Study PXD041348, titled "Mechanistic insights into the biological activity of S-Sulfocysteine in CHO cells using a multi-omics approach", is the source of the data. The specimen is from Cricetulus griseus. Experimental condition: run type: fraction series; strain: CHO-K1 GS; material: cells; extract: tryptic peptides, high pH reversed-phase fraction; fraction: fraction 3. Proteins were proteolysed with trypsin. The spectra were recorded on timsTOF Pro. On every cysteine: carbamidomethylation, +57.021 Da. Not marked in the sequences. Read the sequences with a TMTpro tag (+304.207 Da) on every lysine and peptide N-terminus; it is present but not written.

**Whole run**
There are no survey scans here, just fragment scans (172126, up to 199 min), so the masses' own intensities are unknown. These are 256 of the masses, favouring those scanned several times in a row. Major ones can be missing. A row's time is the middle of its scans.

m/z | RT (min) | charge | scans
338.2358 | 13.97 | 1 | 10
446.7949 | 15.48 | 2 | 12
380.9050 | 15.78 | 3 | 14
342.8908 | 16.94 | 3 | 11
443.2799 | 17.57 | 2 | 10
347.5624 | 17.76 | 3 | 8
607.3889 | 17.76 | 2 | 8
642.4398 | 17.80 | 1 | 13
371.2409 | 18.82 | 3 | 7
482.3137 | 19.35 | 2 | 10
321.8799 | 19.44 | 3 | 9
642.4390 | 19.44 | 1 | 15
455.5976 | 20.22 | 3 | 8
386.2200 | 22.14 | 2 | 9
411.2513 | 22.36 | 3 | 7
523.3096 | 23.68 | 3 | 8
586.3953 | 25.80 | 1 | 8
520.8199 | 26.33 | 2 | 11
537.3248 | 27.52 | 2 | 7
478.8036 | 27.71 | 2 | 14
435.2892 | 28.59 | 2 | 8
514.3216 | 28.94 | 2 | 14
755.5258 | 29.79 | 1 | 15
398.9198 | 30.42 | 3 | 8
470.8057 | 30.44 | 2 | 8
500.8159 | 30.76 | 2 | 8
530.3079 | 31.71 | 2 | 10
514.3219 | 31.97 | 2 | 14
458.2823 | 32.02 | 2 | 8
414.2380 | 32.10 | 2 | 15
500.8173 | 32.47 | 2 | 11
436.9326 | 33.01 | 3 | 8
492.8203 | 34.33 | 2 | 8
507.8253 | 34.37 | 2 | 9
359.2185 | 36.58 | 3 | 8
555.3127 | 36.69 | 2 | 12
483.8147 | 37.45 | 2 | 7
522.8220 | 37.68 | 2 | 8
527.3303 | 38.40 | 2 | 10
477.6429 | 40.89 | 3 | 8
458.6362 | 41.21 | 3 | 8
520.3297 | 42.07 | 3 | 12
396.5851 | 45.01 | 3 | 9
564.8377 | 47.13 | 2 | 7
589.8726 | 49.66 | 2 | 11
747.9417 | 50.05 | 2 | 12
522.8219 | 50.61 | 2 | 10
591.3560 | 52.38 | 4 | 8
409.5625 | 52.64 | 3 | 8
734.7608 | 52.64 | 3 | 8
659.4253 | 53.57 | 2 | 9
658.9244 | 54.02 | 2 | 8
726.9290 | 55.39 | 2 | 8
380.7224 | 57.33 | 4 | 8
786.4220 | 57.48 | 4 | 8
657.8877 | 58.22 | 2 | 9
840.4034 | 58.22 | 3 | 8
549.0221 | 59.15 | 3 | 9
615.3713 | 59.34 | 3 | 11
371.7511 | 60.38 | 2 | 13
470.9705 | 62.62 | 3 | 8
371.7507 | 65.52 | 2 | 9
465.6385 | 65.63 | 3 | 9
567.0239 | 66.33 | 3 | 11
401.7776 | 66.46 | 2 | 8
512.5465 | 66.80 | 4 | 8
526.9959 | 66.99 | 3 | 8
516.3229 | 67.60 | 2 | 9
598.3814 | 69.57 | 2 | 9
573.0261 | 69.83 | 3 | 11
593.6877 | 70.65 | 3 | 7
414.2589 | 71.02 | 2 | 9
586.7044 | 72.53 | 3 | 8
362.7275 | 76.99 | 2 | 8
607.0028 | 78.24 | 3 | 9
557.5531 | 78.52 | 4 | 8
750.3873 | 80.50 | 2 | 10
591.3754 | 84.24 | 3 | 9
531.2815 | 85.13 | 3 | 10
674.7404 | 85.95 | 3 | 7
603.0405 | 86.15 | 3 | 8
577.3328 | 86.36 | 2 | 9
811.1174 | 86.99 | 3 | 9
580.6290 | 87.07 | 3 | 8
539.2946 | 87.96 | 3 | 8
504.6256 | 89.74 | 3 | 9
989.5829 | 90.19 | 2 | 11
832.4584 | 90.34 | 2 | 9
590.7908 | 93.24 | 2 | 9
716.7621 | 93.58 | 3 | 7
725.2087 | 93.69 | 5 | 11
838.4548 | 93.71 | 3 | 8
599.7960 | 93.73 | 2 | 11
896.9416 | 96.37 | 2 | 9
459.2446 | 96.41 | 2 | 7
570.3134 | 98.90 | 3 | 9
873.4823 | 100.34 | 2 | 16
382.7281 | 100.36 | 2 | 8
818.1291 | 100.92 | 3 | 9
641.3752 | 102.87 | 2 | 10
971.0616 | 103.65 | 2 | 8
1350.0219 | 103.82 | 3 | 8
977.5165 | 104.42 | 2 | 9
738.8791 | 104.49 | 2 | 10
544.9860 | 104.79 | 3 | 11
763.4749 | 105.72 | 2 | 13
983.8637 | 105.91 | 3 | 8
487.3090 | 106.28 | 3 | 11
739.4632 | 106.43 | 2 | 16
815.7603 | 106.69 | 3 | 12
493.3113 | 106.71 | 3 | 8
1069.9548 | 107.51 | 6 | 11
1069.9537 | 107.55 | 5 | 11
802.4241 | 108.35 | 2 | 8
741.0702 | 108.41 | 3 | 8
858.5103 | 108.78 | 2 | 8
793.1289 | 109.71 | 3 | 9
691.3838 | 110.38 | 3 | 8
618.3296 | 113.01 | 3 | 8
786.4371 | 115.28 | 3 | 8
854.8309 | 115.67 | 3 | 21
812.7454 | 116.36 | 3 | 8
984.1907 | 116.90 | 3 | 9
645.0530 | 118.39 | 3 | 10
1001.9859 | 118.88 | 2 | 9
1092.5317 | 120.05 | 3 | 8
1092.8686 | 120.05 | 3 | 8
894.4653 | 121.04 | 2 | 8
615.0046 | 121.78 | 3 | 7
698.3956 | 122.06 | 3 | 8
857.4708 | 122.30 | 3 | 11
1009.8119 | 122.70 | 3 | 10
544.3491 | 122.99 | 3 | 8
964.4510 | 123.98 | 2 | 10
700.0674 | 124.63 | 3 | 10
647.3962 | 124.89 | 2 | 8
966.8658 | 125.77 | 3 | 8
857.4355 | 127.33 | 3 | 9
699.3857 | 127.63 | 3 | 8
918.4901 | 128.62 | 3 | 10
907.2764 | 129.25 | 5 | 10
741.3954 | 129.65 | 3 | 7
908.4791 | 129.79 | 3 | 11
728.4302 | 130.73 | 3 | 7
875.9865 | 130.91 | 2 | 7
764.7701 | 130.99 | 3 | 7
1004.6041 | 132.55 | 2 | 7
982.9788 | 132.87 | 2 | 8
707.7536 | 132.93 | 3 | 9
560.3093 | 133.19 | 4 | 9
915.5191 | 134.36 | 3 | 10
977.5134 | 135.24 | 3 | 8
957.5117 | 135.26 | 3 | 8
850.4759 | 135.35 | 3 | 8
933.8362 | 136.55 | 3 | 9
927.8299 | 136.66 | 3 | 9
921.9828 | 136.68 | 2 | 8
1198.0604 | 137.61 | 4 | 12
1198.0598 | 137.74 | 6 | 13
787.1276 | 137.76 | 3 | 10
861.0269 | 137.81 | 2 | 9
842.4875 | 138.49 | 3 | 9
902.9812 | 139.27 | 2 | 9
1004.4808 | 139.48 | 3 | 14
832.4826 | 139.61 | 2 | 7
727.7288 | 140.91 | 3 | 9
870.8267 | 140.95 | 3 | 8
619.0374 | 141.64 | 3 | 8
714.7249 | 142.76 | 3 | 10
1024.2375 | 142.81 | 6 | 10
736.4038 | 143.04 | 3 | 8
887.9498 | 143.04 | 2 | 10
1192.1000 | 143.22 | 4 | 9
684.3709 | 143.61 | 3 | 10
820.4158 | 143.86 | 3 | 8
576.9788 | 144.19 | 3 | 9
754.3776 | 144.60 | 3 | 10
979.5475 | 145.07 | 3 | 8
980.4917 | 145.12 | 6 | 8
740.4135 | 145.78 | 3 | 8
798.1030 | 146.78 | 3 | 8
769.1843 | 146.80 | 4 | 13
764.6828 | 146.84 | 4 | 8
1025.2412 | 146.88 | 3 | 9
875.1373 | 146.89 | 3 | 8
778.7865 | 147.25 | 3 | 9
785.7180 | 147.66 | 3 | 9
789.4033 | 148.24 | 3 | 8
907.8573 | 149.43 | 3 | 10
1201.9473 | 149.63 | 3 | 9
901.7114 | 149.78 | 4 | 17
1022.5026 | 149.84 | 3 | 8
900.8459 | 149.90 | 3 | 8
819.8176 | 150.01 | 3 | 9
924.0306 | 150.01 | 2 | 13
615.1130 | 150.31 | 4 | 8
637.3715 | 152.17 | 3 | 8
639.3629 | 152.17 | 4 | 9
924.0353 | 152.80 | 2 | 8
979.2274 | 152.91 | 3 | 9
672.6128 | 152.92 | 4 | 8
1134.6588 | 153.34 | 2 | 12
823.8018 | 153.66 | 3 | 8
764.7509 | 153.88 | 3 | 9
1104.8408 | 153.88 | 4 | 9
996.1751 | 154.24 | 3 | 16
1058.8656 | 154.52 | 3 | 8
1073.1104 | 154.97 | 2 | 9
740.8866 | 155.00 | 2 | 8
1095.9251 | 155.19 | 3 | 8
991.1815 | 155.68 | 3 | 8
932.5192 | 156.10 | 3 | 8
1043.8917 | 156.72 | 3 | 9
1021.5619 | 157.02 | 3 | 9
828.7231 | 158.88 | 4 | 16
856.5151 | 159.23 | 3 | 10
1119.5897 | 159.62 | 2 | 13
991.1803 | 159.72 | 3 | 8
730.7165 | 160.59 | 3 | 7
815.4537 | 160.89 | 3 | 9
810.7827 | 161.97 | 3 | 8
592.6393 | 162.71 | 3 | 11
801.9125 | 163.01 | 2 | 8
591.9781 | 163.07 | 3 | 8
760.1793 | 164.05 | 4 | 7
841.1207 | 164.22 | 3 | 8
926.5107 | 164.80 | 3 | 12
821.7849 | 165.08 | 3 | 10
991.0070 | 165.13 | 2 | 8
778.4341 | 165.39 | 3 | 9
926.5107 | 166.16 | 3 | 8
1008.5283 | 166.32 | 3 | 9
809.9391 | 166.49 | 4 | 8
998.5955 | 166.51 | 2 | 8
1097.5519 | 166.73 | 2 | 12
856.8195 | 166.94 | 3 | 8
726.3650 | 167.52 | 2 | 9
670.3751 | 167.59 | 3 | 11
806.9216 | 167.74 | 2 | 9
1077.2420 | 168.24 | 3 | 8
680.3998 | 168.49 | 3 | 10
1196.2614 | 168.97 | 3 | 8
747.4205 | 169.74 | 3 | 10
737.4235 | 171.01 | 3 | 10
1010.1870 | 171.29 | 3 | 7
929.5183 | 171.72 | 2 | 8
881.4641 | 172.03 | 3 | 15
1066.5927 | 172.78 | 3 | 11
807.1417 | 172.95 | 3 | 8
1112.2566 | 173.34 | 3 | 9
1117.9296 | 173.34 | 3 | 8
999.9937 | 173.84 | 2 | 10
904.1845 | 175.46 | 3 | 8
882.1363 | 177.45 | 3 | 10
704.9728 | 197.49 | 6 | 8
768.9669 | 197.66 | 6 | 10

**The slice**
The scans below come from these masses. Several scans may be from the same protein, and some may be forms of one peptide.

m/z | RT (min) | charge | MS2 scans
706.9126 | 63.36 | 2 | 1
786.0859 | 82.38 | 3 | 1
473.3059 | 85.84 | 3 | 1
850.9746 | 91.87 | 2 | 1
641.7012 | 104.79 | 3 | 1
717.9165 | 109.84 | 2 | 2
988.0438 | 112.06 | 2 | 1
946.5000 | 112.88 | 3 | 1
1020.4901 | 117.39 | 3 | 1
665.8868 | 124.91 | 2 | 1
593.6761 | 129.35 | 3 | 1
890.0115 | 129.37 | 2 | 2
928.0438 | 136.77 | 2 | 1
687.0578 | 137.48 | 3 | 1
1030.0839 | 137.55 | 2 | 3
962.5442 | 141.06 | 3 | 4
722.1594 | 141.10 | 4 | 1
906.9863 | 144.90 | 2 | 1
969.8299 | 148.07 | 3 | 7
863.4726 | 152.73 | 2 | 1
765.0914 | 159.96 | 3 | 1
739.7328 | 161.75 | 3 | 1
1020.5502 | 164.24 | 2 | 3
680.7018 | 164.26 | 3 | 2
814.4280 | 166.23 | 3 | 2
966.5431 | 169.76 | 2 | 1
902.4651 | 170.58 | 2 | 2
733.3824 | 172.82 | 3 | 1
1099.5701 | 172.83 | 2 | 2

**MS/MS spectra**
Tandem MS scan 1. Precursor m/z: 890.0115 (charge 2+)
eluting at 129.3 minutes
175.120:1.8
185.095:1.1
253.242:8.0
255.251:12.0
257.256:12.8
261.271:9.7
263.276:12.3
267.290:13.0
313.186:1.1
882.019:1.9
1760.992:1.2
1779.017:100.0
Ions assigned: 175.12 = y1 +R, 1779.02 = p
Sequence: DTSSPSILTLTAIR
How sure: 0.60
Other possibilities: none of these (confidence 0.40)
Source protein: Nodal modulator 1 (LOC100752363, A0A3L7HFY2), if the peptide is right

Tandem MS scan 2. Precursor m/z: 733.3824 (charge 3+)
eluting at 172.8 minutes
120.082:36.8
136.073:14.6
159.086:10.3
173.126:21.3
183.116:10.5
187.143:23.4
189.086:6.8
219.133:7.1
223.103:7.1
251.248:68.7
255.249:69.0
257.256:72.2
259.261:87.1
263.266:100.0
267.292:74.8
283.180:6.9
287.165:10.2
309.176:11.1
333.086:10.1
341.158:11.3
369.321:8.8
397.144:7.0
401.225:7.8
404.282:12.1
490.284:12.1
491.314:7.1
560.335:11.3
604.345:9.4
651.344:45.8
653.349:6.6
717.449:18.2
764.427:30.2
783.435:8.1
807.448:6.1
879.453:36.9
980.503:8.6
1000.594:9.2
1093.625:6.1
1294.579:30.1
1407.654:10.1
Ions assigned: 219.13 = y2 +SL, 404.28 = b1 +V, 491.31 = b2 +S, 651.34 = b3 +C, 764.43 = b4 +L, 879.45 = b5 +D, 980.50 = b6 +T, 1294.58 = b9-18, 1407.65 = b10-18
Sequence: VSCLDTCGDLLVTLQSL
How sure: 0.90
Source protein: Nodal modulator 1 (LOC100752363, A0A3L7HFY2)

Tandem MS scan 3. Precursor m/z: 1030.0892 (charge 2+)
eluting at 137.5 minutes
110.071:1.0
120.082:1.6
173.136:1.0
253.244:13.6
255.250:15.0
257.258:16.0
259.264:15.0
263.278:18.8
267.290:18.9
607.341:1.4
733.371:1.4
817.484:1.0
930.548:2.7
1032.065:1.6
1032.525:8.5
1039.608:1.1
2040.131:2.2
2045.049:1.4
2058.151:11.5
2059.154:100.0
Ions assigned: 607.34 = b4, 817.48 = b6 +PL, 930.55 = b7 +I, 2059.15 = p, 120.08 = imm(F)
Sequence: GASSPLITVFTDDK
How sure: 0.60
Other possibilities: none of these (confidence 0.40)
Source protein: Nodal modulator 1 (LOC100752363, A0A3L7HFY2), if the peptide is right

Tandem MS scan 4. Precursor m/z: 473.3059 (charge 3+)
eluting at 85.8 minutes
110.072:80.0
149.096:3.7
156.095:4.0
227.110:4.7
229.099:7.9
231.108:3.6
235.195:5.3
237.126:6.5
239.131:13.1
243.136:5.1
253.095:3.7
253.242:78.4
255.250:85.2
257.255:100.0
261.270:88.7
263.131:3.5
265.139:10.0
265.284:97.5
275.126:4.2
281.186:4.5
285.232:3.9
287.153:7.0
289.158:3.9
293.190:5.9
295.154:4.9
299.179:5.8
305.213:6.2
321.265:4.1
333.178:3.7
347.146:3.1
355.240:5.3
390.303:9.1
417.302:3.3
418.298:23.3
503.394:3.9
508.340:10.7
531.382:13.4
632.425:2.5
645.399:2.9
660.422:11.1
Ions assigned: 508.34 = y2 +GK, 645.40 = y3 +H, 418.30 = b1 +L, 531.38 = b2 +I, 660.42 = b3 +E, 390.30 = a1, 632.43 = a3, 110.07 = imm(H), 305.21 = whole tag
Sequence: LIEIHGK
How sure: 0.95
Source protein: Nodal modulator 1 (LOC100752363, A0A3L7HFY2)

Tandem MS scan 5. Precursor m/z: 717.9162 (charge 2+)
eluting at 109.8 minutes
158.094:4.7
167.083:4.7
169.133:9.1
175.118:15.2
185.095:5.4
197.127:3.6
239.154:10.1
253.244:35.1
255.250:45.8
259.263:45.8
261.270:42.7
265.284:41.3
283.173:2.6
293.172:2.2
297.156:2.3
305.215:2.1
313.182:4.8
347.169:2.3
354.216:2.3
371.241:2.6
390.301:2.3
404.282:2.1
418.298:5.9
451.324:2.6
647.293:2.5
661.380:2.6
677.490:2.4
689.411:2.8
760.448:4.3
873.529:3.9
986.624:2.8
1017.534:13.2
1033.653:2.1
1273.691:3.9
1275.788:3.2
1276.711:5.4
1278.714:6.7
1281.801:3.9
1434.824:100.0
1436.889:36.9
Ions assigned: 175.12 = y1 +R, 371.24 = y3 +PV, 1017.53 = y9, 418.30 = b1 +L, 689.41 = b4 +PSS, 158.09 = y1-17, 354.22 = y3-17, 390.30 = a1, 1434.82 = p, 305.22 = whole tag
Sequence: LPSSFVEPVR
How sure: 0.90
Source protein: A-kinase anchor protein 1, mitochondrial (Akap1, A0A8C2LIQ2)

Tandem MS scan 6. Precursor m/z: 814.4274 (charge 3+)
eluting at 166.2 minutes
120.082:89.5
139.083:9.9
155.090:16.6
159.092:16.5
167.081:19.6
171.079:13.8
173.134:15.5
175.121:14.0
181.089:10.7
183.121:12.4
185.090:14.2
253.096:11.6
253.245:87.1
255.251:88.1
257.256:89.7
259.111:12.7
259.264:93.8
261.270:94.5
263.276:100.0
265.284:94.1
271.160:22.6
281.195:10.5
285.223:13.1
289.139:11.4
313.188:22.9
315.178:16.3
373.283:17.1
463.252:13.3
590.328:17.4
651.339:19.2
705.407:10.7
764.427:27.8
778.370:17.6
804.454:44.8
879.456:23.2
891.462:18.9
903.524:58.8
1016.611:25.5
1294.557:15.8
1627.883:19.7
Relative to scan 2, the neutral mass is about 243.14 Da heavier. The peaks in common include that scan's b3, b4 and b5.
Ions assigned: 175.12 = y1 +R, 590.33 = y5, 804.45 = y7 +TL, 903.52 = y8 +V, 1016.61 = y9 +L, 651.34 = b3 +VSC, 764.43 = b4 +L, 879.46 = b5 +D, 1294.56 = b9-18
Sequence: VSCLDTCGDLLVTLQSLSR
How sure: 0.90
Source protein: Nodal modulator 1 (LOC100752363, A0A3L7HFY2)

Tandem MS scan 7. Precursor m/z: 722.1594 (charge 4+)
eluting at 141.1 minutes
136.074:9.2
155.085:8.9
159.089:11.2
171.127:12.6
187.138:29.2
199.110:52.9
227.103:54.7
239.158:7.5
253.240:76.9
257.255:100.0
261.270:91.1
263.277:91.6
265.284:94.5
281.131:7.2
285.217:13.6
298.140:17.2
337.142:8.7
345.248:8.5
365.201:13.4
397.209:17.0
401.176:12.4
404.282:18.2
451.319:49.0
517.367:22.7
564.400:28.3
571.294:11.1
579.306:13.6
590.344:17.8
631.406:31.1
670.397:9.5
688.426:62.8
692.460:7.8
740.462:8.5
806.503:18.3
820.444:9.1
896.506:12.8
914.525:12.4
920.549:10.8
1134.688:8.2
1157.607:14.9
Ions assigned: 451.32 = y1 +K, 564.40 = y2 +I, 692.46 = y3 +Q, 806.50 = y4 +N, 920.55 = y5 +N, 1134.69 = y7 +TL, 404.28 = b1 +V, 517.37 = b2 +L, 631.41 = b3 +N, 688.43 = b4 +G, 914.53 = b6 +PE, 1157.61 = b9 +GEG, 896.51 = b6-18, 298.14 = internal-PEA, 397.21 = internal-VPEA
Sequence: VLNGPEGEGVPEAVVTLNNQIK
How sure: 0.99
Source protein: Nodal modulator 1 (LOC100752363, A0A3L7HFY2)

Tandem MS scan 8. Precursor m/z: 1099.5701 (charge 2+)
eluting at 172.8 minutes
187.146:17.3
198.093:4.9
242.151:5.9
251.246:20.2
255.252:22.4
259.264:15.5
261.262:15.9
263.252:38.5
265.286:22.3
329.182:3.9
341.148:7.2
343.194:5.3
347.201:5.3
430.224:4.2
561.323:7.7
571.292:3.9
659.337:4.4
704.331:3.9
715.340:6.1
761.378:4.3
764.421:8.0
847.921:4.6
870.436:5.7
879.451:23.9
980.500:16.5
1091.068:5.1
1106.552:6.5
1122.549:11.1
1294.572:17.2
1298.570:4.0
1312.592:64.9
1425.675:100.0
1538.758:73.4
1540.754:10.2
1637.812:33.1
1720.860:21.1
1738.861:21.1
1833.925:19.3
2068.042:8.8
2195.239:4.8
The same neutral mass as scan 2, in a different charge state and at about the same time. Shared peaks include scan 2's b4, b5 and b6.
Ions assigned: 561.32 = y5, 764.42 = b4, 879.45 = b5 +D, 980.50 = b6 +T, 1312.59 = b9 +CGD, 1425.68 = b10 +L, 1538.76 = b11 +L, 1637.81 = b12 +V, 1738.86 = b13 +T, 329.18 = y3-18, 1294.57 = b9-18, 1720.86 = b13-18, 1833.93 = b14-18, 1091.07 = p-17^2, 242.15 = internal-LQ, 343.19 = internal-TLQ
Sequence: VSCLDTCGDLLVTLQSL
How sure: 0.99
Source protein: Nodal modulator 1 (LOC100752363, A0A3L7HFY2)

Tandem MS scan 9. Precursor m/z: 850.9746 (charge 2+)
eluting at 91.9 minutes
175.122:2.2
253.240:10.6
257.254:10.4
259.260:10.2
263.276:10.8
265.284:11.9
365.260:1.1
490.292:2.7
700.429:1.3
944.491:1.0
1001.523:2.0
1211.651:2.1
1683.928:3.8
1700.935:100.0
Ions assigned: 175.12 = y1 +R, 944.49 = y9, 1001.52 = y10 +G, 1211.65 = y12 +PL, 490.29 = b2 +GQ, 700.43 = b4 +PL, 1700.94 = p
Sequence: GQPLGPAGVQVSMR
How sure: 0.90
Source protein: Nodal modulator 1 (LOC100752363, A0A3L7HFY2)

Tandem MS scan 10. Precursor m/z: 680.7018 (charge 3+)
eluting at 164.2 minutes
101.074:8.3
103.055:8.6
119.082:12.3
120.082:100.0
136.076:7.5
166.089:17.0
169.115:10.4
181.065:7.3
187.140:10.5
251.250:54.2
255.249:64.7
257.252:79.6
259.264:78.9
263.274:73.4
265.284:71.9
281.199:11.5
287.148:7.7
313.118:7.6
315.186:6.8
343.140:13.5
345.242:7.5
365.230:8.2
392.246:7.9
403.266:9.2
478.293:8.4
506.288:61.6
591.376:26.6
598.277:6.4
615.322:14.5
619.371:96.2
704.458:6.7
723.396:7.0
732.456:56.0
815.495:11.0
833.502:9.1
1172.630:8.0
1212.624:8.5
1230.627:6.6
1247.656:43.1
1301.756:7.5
Ions assigned: 392.25 = b1 +S, 506.29 = b2 +N, 619.37 = b3 +L, 732.46 = b4 +L, 833.50 = b5 +T, 1247.66 = b9, 815.50 = b5-18, 1172.63 = b8-18, 1230.63 = b9-17, 478.29 = a2, 591.38 = a3, 704.46 = a4, 120.08 = imm(F)
Sequence: SNLLTQDNGVLTFSNL
How sure: 0.85
Other possibilities: none of these (confidence 0.15)
Source protein: Nodal modulator 1 (LOC100752363, A0A3L7HFY2)

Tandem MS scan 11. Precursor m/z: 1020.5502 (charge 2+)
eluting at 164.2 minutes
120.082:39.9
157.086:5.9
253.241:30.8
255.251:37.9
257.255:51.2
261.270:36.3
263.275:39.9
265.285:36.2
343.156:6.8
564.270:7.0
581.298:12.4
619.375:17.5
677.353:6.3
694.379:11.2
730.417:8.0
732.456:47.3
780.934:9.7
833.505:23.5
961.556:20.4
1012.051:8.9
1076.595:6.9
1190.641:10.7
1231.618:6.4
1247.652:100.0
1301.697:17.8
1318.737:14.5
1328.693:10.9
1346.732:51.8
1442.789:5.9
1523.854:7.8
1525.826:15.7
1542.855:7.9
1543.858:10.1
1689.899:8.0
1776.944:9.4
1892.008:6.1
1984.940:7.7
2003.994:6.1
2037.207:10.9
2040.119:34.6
The same neutral mass as scan 10, in a different charge state and at about the same time. The peaks in common include that scan's b3, b4, b5 and b9.
Ions assigned: 581.30 = y5, 694.38 = y6 +L, 619.38 = b3 +SNL, 732.46 = b4 +L, 833.51 = b5 +T, 961.56 = b6 +Q, 1076.60 = b7 +D, 1190.64 = b8 +N, 1247.65 = b9 +G, 1346.73 = b10 +V, 564.27 = y5-17, 677.35 = y6-17, 1328.69 = b10-18, 1442.79 = b11-17, 1542.86 = b12-18, 1543.86 = b12-17, 1689.90 = b13-18, 1776.94 = b14-18, 1892.01 = b15-17, 1318.74 = a10, 1012.05 = p-17^2, 120.08 = imm(F)
Sequence: SNLLTQDNGVLTFSNL
How sure: 0.99
Source protein: Nodal modulator 1 (LOC100752363, A0A3L7HFY2)

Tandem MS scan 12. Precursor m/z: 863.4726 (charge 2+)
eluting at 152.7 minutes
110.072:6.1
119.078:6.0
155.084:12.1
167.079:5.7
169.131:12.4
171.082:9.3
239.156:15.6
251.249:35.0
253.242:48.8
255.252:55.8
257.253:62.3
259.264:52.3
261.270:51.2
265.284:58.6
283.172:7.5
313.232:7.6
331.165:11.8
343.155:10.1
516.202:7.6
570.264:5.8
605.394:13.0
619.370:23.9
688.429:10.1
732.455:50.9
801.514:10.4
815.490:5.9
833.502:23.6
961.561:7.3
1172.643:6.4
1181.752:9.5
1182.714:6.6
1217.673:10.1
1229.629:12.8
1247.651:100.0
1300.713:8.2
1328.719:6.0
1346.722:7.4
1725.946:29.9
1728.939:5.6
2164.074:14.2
Against scan 10, this peptide measures about 314.15 Da lighter. The peaks in common include scan 10's b3, b4, b5 and b9.
Ions assigned: 619.37 = b3 +SNL, 732.46 = b4 +L, 833.50 = b5 +T, 961.56 = b6 +Q, 1247.65 = b9 +DNG, 1346.72 = b10 +V, 815.49 = b5-18, 1328.72 = b10-18
Sequence: SNLLTQDNGVLTF
How sure: 0.99
Source protein: Nodal modulator 1 (LOC100752363, A0A3L7HFY2)

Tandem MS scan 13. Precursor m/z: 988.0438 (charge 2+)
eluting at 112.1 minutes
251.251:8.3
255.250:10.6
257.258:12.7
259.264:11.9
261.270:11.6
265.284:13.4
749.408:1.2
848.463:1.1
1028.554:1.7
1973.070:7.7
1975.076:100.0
Ions assigned: 1028.55 = y7, 749.41 = b4, 848.46 = b5 +V, 1975.08 = p
Sequence: SEDIVVGCGGFVK
How sure: 0.85
Other possibilities: none of these (confidence 0.15)
Source protein: Nodal modulator 1 (LOC100752363, A0A3L7HFY2)

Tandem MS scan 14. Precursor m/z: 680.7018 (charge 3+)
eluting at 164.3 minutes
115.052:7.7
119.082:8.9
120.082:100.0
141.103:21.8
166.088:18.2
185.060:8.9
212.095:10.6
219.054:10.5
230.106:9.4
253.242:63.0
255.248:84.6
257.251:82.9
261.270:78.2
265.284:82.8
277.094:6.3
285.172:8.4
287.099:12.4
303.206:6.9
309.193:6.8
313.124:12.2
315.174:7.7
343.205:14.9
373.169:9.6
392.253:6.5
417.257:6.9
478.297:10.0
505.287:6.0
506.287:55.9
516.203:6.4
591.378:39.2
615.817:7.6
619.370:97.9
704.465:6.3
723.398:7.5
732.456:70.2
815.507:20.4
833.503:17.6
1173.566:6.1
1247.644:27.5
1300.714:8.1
Same precursor as scan 10 and at about the same time. Shared peaks include that scan's b2, b3, b4, b5 and b9.
Ions assigned: 506.29 = b2 +SN, 619.37 = b3 +L, 732.46 = b4 +L, 833.50 = b5 +T, 1247.64 = b9, 478.30 = a2, 591.38 = a3, 704.47 = a4, 287.10 = internal-DNG, 120.08 = imm(F)
Sequence: SNLLTQDNGVLTFSNL
How sure: 0.90
Source protein: Nodal modulator 1 (LOC100752363, A0A3L7HFY2)

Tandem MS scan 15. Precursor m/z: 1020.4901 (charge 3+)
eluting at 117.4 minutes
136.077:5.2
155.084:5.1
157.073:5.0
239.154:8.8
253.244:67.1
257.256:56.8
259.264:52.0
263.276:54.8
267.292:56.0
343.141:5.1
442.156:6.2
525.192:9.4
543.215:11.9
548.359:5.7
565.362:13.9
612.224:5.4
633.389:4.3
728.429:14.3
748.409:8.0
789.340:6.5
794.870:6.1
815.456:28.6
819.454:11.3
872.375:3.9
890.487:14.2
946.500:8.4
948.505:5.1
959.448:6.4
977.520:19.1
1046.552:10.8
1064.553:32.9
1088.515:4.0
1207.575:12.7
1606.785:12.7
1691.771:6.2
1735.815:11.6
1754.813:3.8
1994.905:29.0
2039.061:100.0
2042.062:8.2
Ions assigned: 565.36 = y2 +NK, 728.43 = y3 +Y, 815.46 = y4 +S, 946.50 = y5 +M, 1207.58 = y7 +TC, 633.39 = b3 +QSL, 748.41 = b4 +D, 819.45 = b5 +A, 890.49 = b6 +A, 977.52 = b7 +S, 1064.55 = b8 +S, 1088.52 = y6-18, 1046.55 = b8-18, 1735.82 = b15-18, 442.16 = internal-PGGDD, 136.08 = imm(Y)
Sequence: QSLDAASSPGGDDTFVTCMSYNK
How sure: 0.99
Source protein: A-kinase anchor protein 1, mitochondrial (Akap1, A0A8C2LIQ2)

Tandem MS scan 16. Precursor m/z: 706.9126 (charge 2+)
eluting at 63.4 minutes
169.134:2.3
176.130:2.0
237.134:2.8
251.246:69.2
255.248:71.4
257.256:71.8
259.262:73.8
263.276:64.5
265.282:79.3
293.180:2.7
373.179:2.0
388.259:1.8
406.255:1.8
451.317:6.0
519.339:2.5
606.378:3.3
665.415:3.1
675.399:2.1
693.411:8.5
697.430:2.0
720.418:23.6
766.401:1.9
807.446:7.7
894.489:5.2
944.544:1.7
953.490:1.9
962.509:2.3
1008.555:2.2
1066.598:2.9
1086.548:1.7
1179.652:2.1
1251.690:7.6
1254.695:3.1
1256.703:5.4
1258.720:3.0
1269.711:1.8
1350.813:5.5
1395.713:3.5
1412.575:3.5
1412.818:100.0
Ions assigned: 451.32 = y1 +K, 720.42 = y4 +PGD, 807.45 = y5 +S, 894.49 = y6 +S, 406.26 = b1 +T, 519.34 = b2 +I, 606.38 = b3 +S, 693.41 = b4 +S, 962.51 = b7 +PGD, 675.40 = b4-18, 665.42 = a4, 1412.82 = p
Sequence: TISSPGDK
How sure: 0.90
Source protein: A-kinase anchor protein 1, mitochondrial (Akap1, A0A8C2LIQ2)

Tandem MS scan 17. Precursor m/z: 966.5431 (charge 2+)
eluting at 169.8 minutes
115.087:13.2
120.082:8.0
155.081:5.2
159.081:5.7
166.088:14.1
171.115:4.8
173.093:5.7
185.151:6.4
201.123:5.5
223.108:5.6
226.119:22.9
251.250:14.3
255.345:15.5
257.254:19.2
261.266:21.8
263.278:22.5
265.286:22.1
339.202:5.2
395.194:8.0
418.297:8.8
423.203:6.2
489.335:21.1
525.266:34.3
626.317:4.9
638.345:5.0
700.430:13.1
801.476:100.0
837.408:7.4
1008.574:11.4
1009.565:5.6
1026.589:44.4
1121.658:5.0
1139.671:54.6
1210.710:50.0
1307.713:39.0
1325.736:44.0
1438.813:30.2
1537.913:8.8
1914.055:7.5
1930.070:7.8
Ions assigned: 166.09 = y1 +F, 223.11 = y2 +G, 395.19 = y4 +AT, 418.30 = b1 +I, 489.34 = b2 +A, 700.43 = b4 +PN, 801.48 = b5 +T, 1026.59 = b7 +PQ, 1139.67 = b8 +L, 1210.71 = b9 +A, 1325.74 = b10 +D, 1438.81 = b11 +L, 1008.57 = b7-18, 1009.57 = b7-17, 1121.66 = b8-18, 1307.71 = b10-18, 155.08 = internal-AT-18, 173.09 = internal-AT, 226.12 = internal-PQ, 339.20 = internal-PQL, 525.27 = internal-PQLAD, 120.08 = imm(F)
Sequence: IAPNTPQLADLVATGF
How sure: 0.99
Source protein: Nodal modulator 1 (LOC100752363, A0A3L7HFY2)

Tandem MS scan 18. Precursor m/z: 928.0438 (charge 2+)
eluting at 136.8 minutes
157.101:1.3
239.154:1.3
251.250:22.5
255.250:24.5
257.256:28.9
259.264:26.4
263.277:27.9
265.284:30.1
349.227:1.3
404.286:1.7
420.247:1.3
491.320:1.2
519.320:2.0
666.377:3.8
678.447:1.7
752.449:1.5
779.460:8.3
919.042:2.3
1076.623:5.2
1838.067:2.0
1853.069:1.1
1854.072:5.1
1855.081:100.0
Ions assigned: 678.45 = y3 +NLK, 1076.62 = y7, 420.25 = b1 +D, 666.38 = b3 +VF, 779.46 = b4 +L, 491.32 = a2, 919.04 = p-18^2, 1855.08 = p
Sequence: DVFLPSVDNLK
How sure: 0.90
Source protein: Lectin, mannose-binding 2-like (Lman2l, A0A8C2QPB3)

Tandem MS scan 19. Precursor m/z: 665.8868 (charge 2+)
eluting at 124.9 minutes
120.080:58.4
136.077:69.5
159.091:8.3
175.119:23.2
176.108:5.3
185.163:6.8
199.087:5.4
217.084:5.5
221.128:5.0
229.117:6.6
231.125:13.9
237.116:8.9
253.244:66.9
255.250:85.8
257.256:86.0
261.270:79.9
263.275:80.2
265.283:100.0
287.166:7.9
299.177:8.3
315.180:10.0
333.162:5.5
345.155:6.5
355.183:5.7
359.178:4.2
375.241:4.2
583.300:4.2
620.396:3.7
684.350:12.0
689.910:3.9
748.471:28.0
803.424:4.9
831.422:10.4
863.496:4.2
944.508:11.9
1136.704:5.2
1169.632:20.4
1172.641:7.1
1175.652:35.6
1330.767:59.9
Ions assigned: 175.12 = y1 +R, 748.47 = y6, 863.50 = y7 +D, 583.30 = b2 +YD, 684.35 = b3 +T, 831.42 = b4 +F, 944.51 = b5 +L, 803.42 = a4, 1330.77 = p, 120.08 = imm(F), 136.08 = imm(Y)
Sequence: YDTFLVIR
How sure: 0.99
Source protein: Lectin, mannose-binding 2-like (Lman2l, A0A8C2QPB3)

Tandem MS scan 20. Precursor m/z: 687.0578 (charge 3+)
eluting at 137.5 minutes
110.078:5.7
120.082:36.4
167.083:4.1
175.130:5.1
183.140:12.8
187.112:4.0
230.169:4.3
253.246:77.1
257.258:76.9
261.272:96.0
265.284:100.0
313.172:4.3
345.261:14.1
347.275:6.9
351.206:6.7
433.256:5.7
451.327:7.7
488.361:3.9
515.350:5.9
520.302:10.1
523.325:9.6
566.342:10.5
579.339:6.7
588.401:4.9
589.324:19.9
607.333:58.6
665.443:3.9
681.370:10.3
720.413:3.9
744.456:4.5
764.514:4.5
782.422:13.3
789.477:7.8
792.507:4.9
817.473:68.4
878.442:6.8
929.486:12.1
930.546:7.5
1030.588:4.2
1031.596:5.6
Ions assigned: 451.33 = y1 +K, 566.34 = y2 +D, 681.37 = y3 +D, 782.42 = y4 +T, 929.49 = y5 +F, 520.30 = b3 +GAS, 607.33 = b4 +S, 817.47 = b6 +PL, 930.55 = b7 +I, 1031.60 = b8 +T, 589.32 = b4-18, 579.34 = a4, 789.48 = a6, 120.08 = imm(F)
Sequence: GASSPLITVFTDDK
How sure: 0.99
Source protein: Nodal modulator 1 (LOC100752363, A0A3L7HFY2)

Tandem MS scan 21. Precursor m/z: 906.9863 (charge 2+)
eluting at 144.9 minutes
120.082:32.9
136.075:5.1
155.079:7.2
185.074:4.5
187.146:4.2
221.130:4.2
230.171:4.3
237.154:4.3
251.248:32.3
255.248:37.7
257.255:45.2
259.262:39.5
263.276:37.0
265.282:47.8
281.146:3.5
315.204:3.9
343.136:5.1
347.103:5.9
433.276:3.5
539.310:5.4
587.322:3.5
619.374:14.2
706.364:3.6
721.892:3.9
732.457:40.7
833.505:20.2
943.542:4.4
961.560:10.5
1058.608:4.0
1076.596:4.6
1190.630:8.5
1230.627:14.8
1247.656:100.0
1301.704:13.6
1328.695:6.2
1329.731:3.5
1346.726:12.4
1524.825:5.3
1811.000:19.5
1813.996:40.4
Compared with scan 12, this peptide measures about 87.03 Da heavier. The peaks in common include scan 12's b3, b4, b5, b6, b9 and b10.
Ions assigned: 619.37 = b3 +SNL, 732.46 = b4 +L, 833.51 = b5 +T, 961.56 = b6 +Q, 1076.60 = b7 +D, 1190.63 = b8 +N, 1247.66 = b9 +G, 1346.73 = b10 +V, 1230.63 = b9-17, 120.08 = imm(F)
Sequence: SNLLTQDNGVLTFS
How sure: 0.99
Source protein: Nodal modulator 1 (LOC100752363, A0A3L7HFY2)

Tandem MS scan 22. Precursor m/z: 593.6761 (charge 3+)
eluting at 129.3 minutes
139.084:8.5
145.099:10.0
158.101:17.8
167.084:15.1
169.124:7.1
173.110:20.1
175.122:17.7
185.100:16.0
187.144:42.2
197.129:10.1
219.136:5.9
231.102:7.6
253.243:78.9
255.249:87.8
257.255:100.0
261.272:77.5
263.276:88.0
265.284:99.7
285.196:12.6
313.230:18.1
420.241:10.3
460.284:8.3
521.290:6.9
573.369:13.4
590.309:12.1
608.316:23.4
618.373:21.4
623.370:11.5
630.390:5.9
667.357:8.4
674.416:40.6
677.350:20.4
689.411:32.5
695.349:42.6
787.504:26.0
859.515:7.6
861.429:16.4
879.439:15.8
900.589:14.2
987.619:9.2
Ions assigned: 175.12 = y1 +R, 460.28 = y4 +TAI, 573.37 = y5 +L, 674.42 = y6 +T, 787.50 = y7 +L, 900.59 = y8 +I, 987.62 = y9 +S, 420.24 = b1 +D, 521.29 = b2 +T, 608.32 = b3 +S, 695.35 = b4 +S, 879.44 = b6 +PS, 590.31 = b3-18, 677.35 = b4-18, 861.43 = b6-18, 667.36 = a4
Sequence: DTSSPSILTLTAIR
How sure: 0.99
Source protein: Nodal modulator 1 (LOC100752363, A0A3L7HFY2)

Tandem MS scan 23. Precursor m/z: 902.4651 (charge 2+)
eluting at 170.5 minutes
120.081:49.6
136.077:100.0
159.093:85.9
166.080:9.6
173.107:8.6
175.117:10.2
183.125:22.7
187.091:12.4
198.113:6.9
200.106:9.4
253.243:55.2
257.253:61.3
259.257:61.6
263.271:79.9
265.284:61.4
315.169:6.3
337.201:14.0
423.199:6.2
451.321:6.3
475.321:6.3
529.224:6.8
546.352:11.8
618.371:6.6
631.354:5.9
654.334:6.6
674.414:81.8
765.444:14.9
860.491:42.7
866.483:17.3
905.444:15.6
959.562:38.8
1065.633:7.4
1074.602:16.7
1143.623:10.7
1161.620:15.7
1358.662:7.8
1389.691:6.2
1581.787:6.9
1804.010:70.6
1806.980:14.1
Ions assigned: 475.32 = b2 +GL, 546.35 = b3 +A, 674.41 = b4 +Q, 860.49 = b5 +W, 959.56 = b6 +V, 1074.60 = b7 +D, 1161.62 = b8 +S, 1143.62 = b8-18, 136.08 = imm(Y), 159.09 = imm(W)
Sequence: GLAQWVDSYYANL
How sure: 0.99
Source protein: A-kinase anchor protein 1, mitochondrial (Akap1, A0A8C2LIQ2)

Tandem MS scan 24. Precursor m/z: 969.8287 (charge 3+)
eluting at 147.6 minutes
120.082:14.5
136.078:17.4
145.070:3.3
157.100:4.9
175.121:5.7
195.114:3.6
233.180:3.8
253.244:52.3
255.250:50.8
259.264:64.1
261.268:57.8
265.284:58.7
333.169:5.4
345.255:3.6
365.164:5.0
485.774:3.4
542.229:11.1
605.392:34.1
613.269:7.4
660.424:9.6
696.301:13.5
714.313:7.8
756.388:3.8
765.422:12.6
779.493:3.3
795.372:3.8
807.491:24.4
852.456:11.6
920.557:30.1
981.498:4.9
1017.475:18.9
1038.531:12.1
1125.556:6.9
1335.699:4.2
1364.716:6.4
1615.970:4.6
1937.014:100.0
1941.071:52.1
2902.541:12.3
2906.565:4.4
Ions assigned: 605.39 = y3 +PGK, 765.42 = y4 +C, 852.46 = y5 +S, 981.50 = y6 +E, 1038.53 = y7 +G, 1125.56 = y8 +S, 660.42 = b3 +ELL, 807.49 = b4 +F, 1364.72 = b9-18, 779.49 = a4, 542.23 = internal-PPSME, 120.08 = imm(F), 136.08 = imm(Y)
Sequence: ELLFYPPSMEATVSGESCPGK
How sure: 0.90
Source protein: Nodal modulator 1 (LOC100752363, A0A3L7HFY2)

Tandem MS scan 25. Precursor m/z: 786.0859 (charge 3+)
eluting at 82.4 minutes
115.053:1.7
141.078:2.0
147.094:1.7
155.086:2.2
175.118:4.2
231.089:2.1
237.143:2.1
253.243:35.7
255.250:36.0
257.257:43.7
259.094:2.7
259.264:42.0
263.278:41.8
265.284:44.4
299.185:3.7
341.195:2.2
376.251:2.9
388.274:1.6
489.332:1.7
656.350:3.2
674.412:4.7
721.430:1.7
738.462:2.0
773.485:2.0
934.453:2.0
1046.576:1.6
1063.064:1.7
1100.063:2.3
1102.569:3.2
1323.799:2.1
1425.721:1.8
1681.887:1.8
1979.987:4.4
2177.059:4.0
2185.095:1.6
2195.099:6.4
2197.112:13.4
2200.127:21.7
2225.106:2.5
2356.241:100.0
Ions assigned: 175.12 = y1 +R, 738.46 = y3 +MK, 1425.72 = y10, 934.45 = y15^2, 376.25 = b1 +A, 489.33 = b2 +L, 674.41 = b4 +GQ, 773.49 = b5 +V, 1046.58 = b8 +ASD, 721.43 = y3-17, 2356.24 = p
Sequence: ALGQVASDSSGPEDMKR
How sure: 0.90
Source protein: Nodal modulator 1 (LOC100752363, A0A3L7HFY2)

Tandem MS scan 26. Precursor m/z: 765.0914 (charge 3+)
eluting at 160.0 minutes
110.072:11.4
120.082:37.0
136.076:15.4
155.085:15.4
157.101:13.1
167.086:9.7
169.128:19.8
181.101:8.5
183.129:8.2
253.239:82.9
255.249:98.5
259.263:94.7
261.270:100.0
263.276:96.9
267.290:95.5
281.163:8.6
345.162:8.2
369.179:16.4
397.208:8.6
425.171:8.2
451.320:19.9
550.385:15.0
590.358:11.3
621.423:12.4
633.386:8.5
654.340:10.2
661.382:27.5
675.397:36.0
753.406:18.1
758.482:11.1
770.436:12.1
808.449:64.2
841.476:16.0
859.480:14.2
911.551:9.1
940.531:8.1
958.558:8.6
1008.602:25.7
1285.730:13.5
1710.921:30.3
Ions assigned: 451.32 = y1 +K, 770.44 = y4 +GDF, 654.34 = b3 +EGY, 753.41 = b4 +V, 120.08 = imm(F), 136.08 = imm(Y)
Sequence: EGYVLTAVEGTVGDFK
How sure: 0.90
Source protein: Nodal modulator 1 (LOC100752363, A0A3L7HFY2)
Further peaks fit a co-eluting peptide: VEGAFPVTMLPGDGVGPELMHAVK, 4+, precursor 765.67. Ions: 550.39 = y2, 621.42 = y3, 661.38 = b4, 758.48 = y4, 808.45 = b5, 1285.73 = y9, 1710.92 = y14

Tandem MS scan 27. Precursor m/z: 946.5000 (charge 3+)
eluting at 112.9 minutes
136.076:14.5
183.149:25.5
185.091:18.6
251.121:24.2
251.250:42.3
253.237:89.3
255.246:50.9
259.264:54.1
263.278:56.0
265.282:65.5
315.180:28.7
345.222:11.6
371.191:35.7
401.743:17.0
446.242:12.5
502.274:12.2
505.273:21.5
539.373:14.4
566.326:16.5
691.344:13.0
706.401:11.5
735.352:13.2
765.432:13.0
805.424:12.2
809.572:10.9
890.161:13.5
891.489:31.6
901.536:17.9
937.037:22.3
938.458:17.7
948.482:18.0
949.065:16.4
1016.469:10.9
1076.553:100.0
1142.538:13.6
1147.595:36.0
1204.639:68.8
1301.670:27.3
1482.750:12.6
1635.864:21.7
Ions assigned: 706.40 = b4, 891.49 = b6 +NA, 1076.55 = b8 +NA, 1147.60 = b9 +A, 1204.64 = b10 +G, 1301.67 = b11 +P, 136.08 = imm(Y)
Sequence: VTNSNANAAGPLIVAGYNVSGSVRSD
How sure: 0.60
Other possibilities: none of these (confidence 0.40)
Source protein: Nodal modulator 1 (LOC100752363, A0A3L7HFY2), if the peptide is right

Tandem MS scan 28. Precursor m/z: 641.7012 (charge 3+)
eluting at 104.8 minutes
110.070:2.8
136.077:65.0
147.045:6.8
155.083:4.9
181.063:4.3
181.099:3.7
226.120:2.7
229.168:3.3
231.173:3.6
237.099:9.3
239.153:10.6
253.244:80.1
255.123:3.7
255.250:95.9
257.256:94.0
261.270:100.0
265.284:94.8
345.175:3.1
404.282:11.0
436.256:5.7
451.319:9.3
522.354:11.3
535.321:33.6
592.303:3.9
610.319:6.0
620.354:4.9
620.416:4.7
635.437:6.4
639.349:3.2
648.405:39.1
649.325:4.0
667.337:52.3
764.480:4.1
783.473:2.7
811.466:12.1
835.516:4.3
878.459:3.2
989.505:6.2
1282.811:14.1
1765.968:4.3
Ions assigned: 451.32 = y1 +K, 522.35 = y2 +A, 635.44 = y3 +L, 764.48 = y4 +E, 835.52 = y5 +A, 436.26 = b1 +M, 610.32 = b3 +SS, 667.34 = b4 +G, 989.51 = b7 +PPQ, 592.30 = b3-18, 649.33 = b4-18
Sequence: MSSGPPQVAELAK
How sure: 0.90
Source protein: A-kinase anchor protein 1, mitochondrial (Akap1, A0A8C2LIQ2)

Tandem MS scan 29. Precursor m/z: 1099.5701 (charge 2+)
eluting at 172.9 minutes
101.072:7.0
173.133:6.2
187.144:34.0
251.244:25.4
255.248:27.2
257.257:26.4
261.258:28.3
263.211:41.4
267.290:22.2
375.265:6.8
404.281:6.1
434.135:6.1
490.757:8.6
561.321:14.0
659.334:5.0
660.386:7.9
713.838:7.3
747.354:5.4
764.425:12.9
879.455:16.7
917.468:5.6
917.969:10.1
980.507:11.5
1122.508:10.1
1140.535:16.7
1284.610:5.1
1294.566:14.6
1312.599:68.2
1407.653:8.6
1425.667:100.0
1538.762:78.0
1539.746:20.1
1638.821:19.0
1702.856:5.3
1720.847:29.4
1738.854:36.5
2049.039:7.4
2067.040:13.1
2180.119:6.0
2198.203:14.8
Same precursor as scan 8 and at about the same time. Shared peaks include that scan's b4, b5, b6, b9, b10, b11, b13 and y5.
Ions assigned: 561.32 = y5, 660.39 = y6 +V, 404.28 = b1 +V, 764.43 = b4 +SCL, 879.46 = b5 +D, 980.51 = b6 +T, 1140.54 = b7 +C, 1312.60 = b9 +GD, 1425.67 = b10 +L, 1538.76 = b11 +L, 1738.85 = b13 +VT, 2067.04 = b16 +LQS, 1122.51 = b7-18, 1294.57 = b9-18, 1407.65 = b10-18, 1720.85 = b13-18, 2049.04 = b16-18, 434.14 = internal-DTCG, 101.07 = imm(Q)
Sequence: VSCLDTCGDLLVTLQSL
How sure: 0.99
Source protein: Nodal modulator 1 (LOC100752363, A0A3L7HFY2)

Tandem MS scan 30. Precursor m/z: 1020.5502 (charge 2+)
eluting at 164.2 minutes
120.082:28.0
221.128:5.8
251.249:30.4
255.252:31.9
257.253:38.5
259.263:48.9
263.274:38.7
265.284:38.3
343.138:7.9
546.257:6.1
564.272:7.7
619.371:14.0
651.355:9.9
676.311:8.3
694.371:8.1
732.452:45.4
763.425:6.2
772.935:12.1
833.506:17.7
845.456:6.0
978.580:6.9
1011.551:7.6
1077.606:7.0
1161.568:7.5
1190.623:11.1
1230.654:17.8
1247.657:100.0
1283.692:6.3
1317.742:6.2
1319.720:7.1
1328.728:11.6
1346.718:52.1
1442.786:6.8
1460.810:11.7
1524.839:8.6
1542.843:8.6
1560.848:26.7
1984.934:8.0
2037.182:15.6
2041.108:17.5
The same precursor as scan 11 and at about the same time. The peaks in common include that scan's b3, b4, b5, b8, b9, b10 and y6.
Ions assigned: 694.37 = y6, 619.37 = b3 +SNL, 732.45 = b4 +L, 833.51 = b5 +T, 1190.62 = b8 +QDN, 1247.66 = b9 +G, 1346.72 = b10 +V, 1560.85 = b12 +LT, 564.27 = y5-17, 1328.73 = b10-18, 1442.79 = b11-17, 1542.84 = b12-18, 1011.55 = p-18^2, 120.08 = imm(F)
Sequence: SNLLTQDNGVLTFSNL
How sure: 0.90
Source protein: Nodal modulator 1 (LOC100752363, A0A3L7HFY2)

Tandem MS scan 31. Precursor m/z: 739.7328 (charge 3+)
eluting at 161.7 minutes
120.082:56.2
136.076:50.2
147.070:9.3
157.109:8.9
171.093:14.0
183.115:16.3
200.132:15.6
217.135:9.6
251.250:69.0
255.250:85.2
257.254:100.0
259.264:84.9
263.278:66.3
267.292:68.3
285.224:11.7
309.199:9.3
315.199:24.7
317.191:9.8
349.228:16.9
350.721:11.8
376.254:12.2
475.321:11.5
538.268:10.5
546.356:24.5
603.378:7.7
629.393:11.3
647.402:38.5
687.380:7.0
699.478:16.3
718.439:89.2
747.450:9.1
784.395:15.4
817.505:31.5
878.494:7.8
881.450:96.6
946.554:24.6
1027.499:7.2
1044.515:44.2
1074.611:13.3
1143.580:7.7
Ions assigned: 538.27 = y4, 784.40 = y6 +FV, 881.45 = y7 +P, 1044.52 = y8 +Y, 1143.58 = y9 +V, 376.25 = b1 +A, 475.32 = b2 +V, 546.36 = b3 +A, 647.40 = b4 +T, 718.44 = b5 +A, 817.51 = b6 +V, 946.55 = b7 +E, 1074.61 = b8 +Q, 157.11 = y1-18, 1027.50 = y8-17, 629.39 = b4-18, 120.08 = imm(F), 136.08 = imm(Y)
Sequence: AVATAVEQVYPFVFESR
How sure: 0.99
Source protein: TATA box-binding protein-like 1 (Tbpl1, G3IAV2)

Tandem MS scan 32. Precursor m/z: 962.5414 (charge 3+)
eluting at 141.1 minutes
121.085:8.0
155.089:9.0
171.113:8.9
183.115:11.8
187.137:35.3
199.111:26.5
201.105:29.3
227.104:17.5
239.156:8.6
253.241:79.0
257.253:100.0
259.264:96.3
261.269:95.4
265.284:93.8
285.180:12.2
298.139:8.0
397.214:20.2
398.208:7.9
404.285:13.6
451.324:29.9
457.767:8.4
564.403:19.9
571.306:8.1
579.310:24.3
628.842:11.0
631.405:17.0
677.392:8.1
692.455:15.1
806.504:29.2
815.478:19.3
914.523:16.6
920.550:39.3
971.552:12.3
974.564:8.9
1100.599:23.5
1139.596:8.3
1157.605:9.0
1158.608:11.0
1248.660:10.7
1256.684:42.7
Same neutral mass as scan 7, at another charge and at about the same time. Recurring here: scan 7's b3, b6, b9, y1, y2, y3, y4 and y5.
Ions assigned: 451.32 = y1 +K, 564.40 = y2 +I, 692.46 = y3 +Q, 806.50 = y4 +N, 920.55 = y5 +N, 815.48 = y12^2, 404.29 = b1 +V, 631.41 = b3 +LN, 914.52 = b6 +GPE, 971.55 = b7 +G, 1100.60 = b8 +E, 1157.61 = b9 +G, 1256.68 = b10 +V, 1139.60 = b9-18, 298.14 = internal-PEA, 1158.61 = b9 iso1
Sequence: VLNGPEGEGVPEAVVTLNNQIK
How sure: 0.99
Source protein: Nodal modulator 1 (LOC100752363, A0A3L7HFY2)

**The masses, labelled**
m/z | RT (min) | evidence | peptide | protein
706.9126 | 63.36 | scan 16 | TISSPGDK | Akap1
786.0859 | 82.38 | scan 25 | ALGQVASDSSGPEDMKR | Nodal modulator 1 (A0A3L7HFY2)
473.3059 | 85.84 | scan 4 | LIEIHGK | Nodal modulator 1 (A0A3L7HFY2)
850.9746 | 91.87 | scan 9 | GQPLGPAGVQVSMR | Nodal modulator 1 (A0A3L7HFY2)
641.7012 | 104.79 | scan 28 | MSSGPPQVAELAK | Akap1
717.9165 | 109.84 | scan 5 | LPSSFVEPVR | Akap1
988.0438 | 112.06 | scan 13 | SEDIVVGCGGFVK | Nodal modulator 1 (A0A3L7HFY2)
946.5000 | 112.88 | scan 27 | VTNSNANAAGPLIVAGYNVSGSVRSD (uncertain) | Nodal modulator 1 (A0A3L7HFY2), if the peptide is right
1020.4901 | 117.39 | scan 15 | QSLDAASSPGGDDTFVTCMSYNK | Akap1
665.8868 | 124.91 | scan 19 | YDTFLVIR | Lman2l
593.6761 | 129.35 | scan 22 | DTSSPSILTLTAIR | Nodal modulator 1 (A0A3L7HFY2)
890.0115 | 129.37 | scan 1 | DTSSPSILTLTAIR (uncertain) | Nodal modulator 1 (A0A3L7HFY2), if the peptide is right
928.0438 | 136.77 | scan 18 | DVFLPSVDNLK | Lman2l
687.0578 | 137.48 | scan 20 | GASSPLITVFTDDK | Nodal modulator 1 (A0A3L7HFY2)
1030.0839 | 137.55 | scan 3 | GASSPLITVFTDDK (uncertain) | Nodal modulator 1 (A0A3L7HFY2), if the peptide is right
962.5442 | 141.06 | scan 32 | VLNGPEGEGVPEAVVTLNNQIK | Nodal modulator 1 (A0A3L7HFY2)
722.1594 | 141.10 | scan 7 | VLNGPEGEGVPEAVVTLNNQIK | Nodal modulator 1 (A0A3L7HFY2)
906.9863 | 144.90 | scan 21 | SNLLTQDNGVLTFS | Nodal modulator 1 (A0A3L7HFY2)
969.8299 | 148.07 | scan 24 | ELLFYPPSMEATVSGESCPGK | Nodal modulator 1 (A0A3L7HFY2)
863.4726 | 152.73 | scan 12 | SNLLTQDNGVLTF | Nodal modulator 1 (A0A3L7HFY2)
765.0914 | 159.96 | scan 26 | EGYVLTAVEGTVGDFK | Nodal modulator 1 (A0A3L7HFY2)
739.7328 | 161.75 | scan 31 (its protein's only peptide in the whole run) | AVATAVEQVYPFVFESR | Tbpl1 (rests on one peptide)
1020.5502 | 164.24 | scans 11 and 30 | SNLLTQDNGVLTFSNL | Nodal modulator 1 (A0A3L7HFY2)
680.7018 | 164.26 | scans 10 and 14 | SNLLTQDNGVLTFSNL | Nodal modulator 1 (A0A3L7HFY2)
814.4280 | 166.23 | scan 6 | VSCLDTCGDLLVTLQSLSR | Nodal modulator 1 (A0A3L7HFY2)
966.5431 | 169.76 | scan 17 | IAPNTPQLADLVATGF | Nodal modulator 1 (A0A3L7HFY2)
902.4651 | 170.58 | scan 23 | GLAQWVDSYYANL | Akap1
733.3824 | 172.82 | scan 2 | VSCLDTCGDLLVTLQSL | Nodal modulator 1 (A0A3L7HFY2)
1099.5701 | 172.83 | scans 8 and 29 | VSCLDTCGDLLVTLQSL | Nodal modulator 1 (A0A3L7HFY2)

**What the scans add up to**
- Scans 2, 4, 6, 7, 8, 9, 10, 11, 12, 13, 14, 17, 20, 21, 22, 24, 25, 26, 29, 30 and 32: 15 peptides of Nodal modulator 1 (LOC100752363, A0A3L7HFY2). These scans cover residues 27-39, 134-147, 330-351, 388-403, 504-522, 647-660, 766-793, 817-830, 851-866, 899-914 and 1191-1207 of its 1217 residues. Scans 1, 3 and 27 may belong here too.
- Scans 5, 15, 16, 23 and 28: 5 peptides of A-kinase anchor protein 1, mitochondrial (Akap1, A0A8C2LIQ2). These scans cover residues 260-272, 281-290, 448-470, 498-505 and 866-878 of its 878 residues.
- Scans 18 and 19: 2 peptides of Lectin, mannose-binding 2-like (Lman2l, A0A8C2QPB3). These scans cover residues 219-226 and 298-308 of its 358 residues.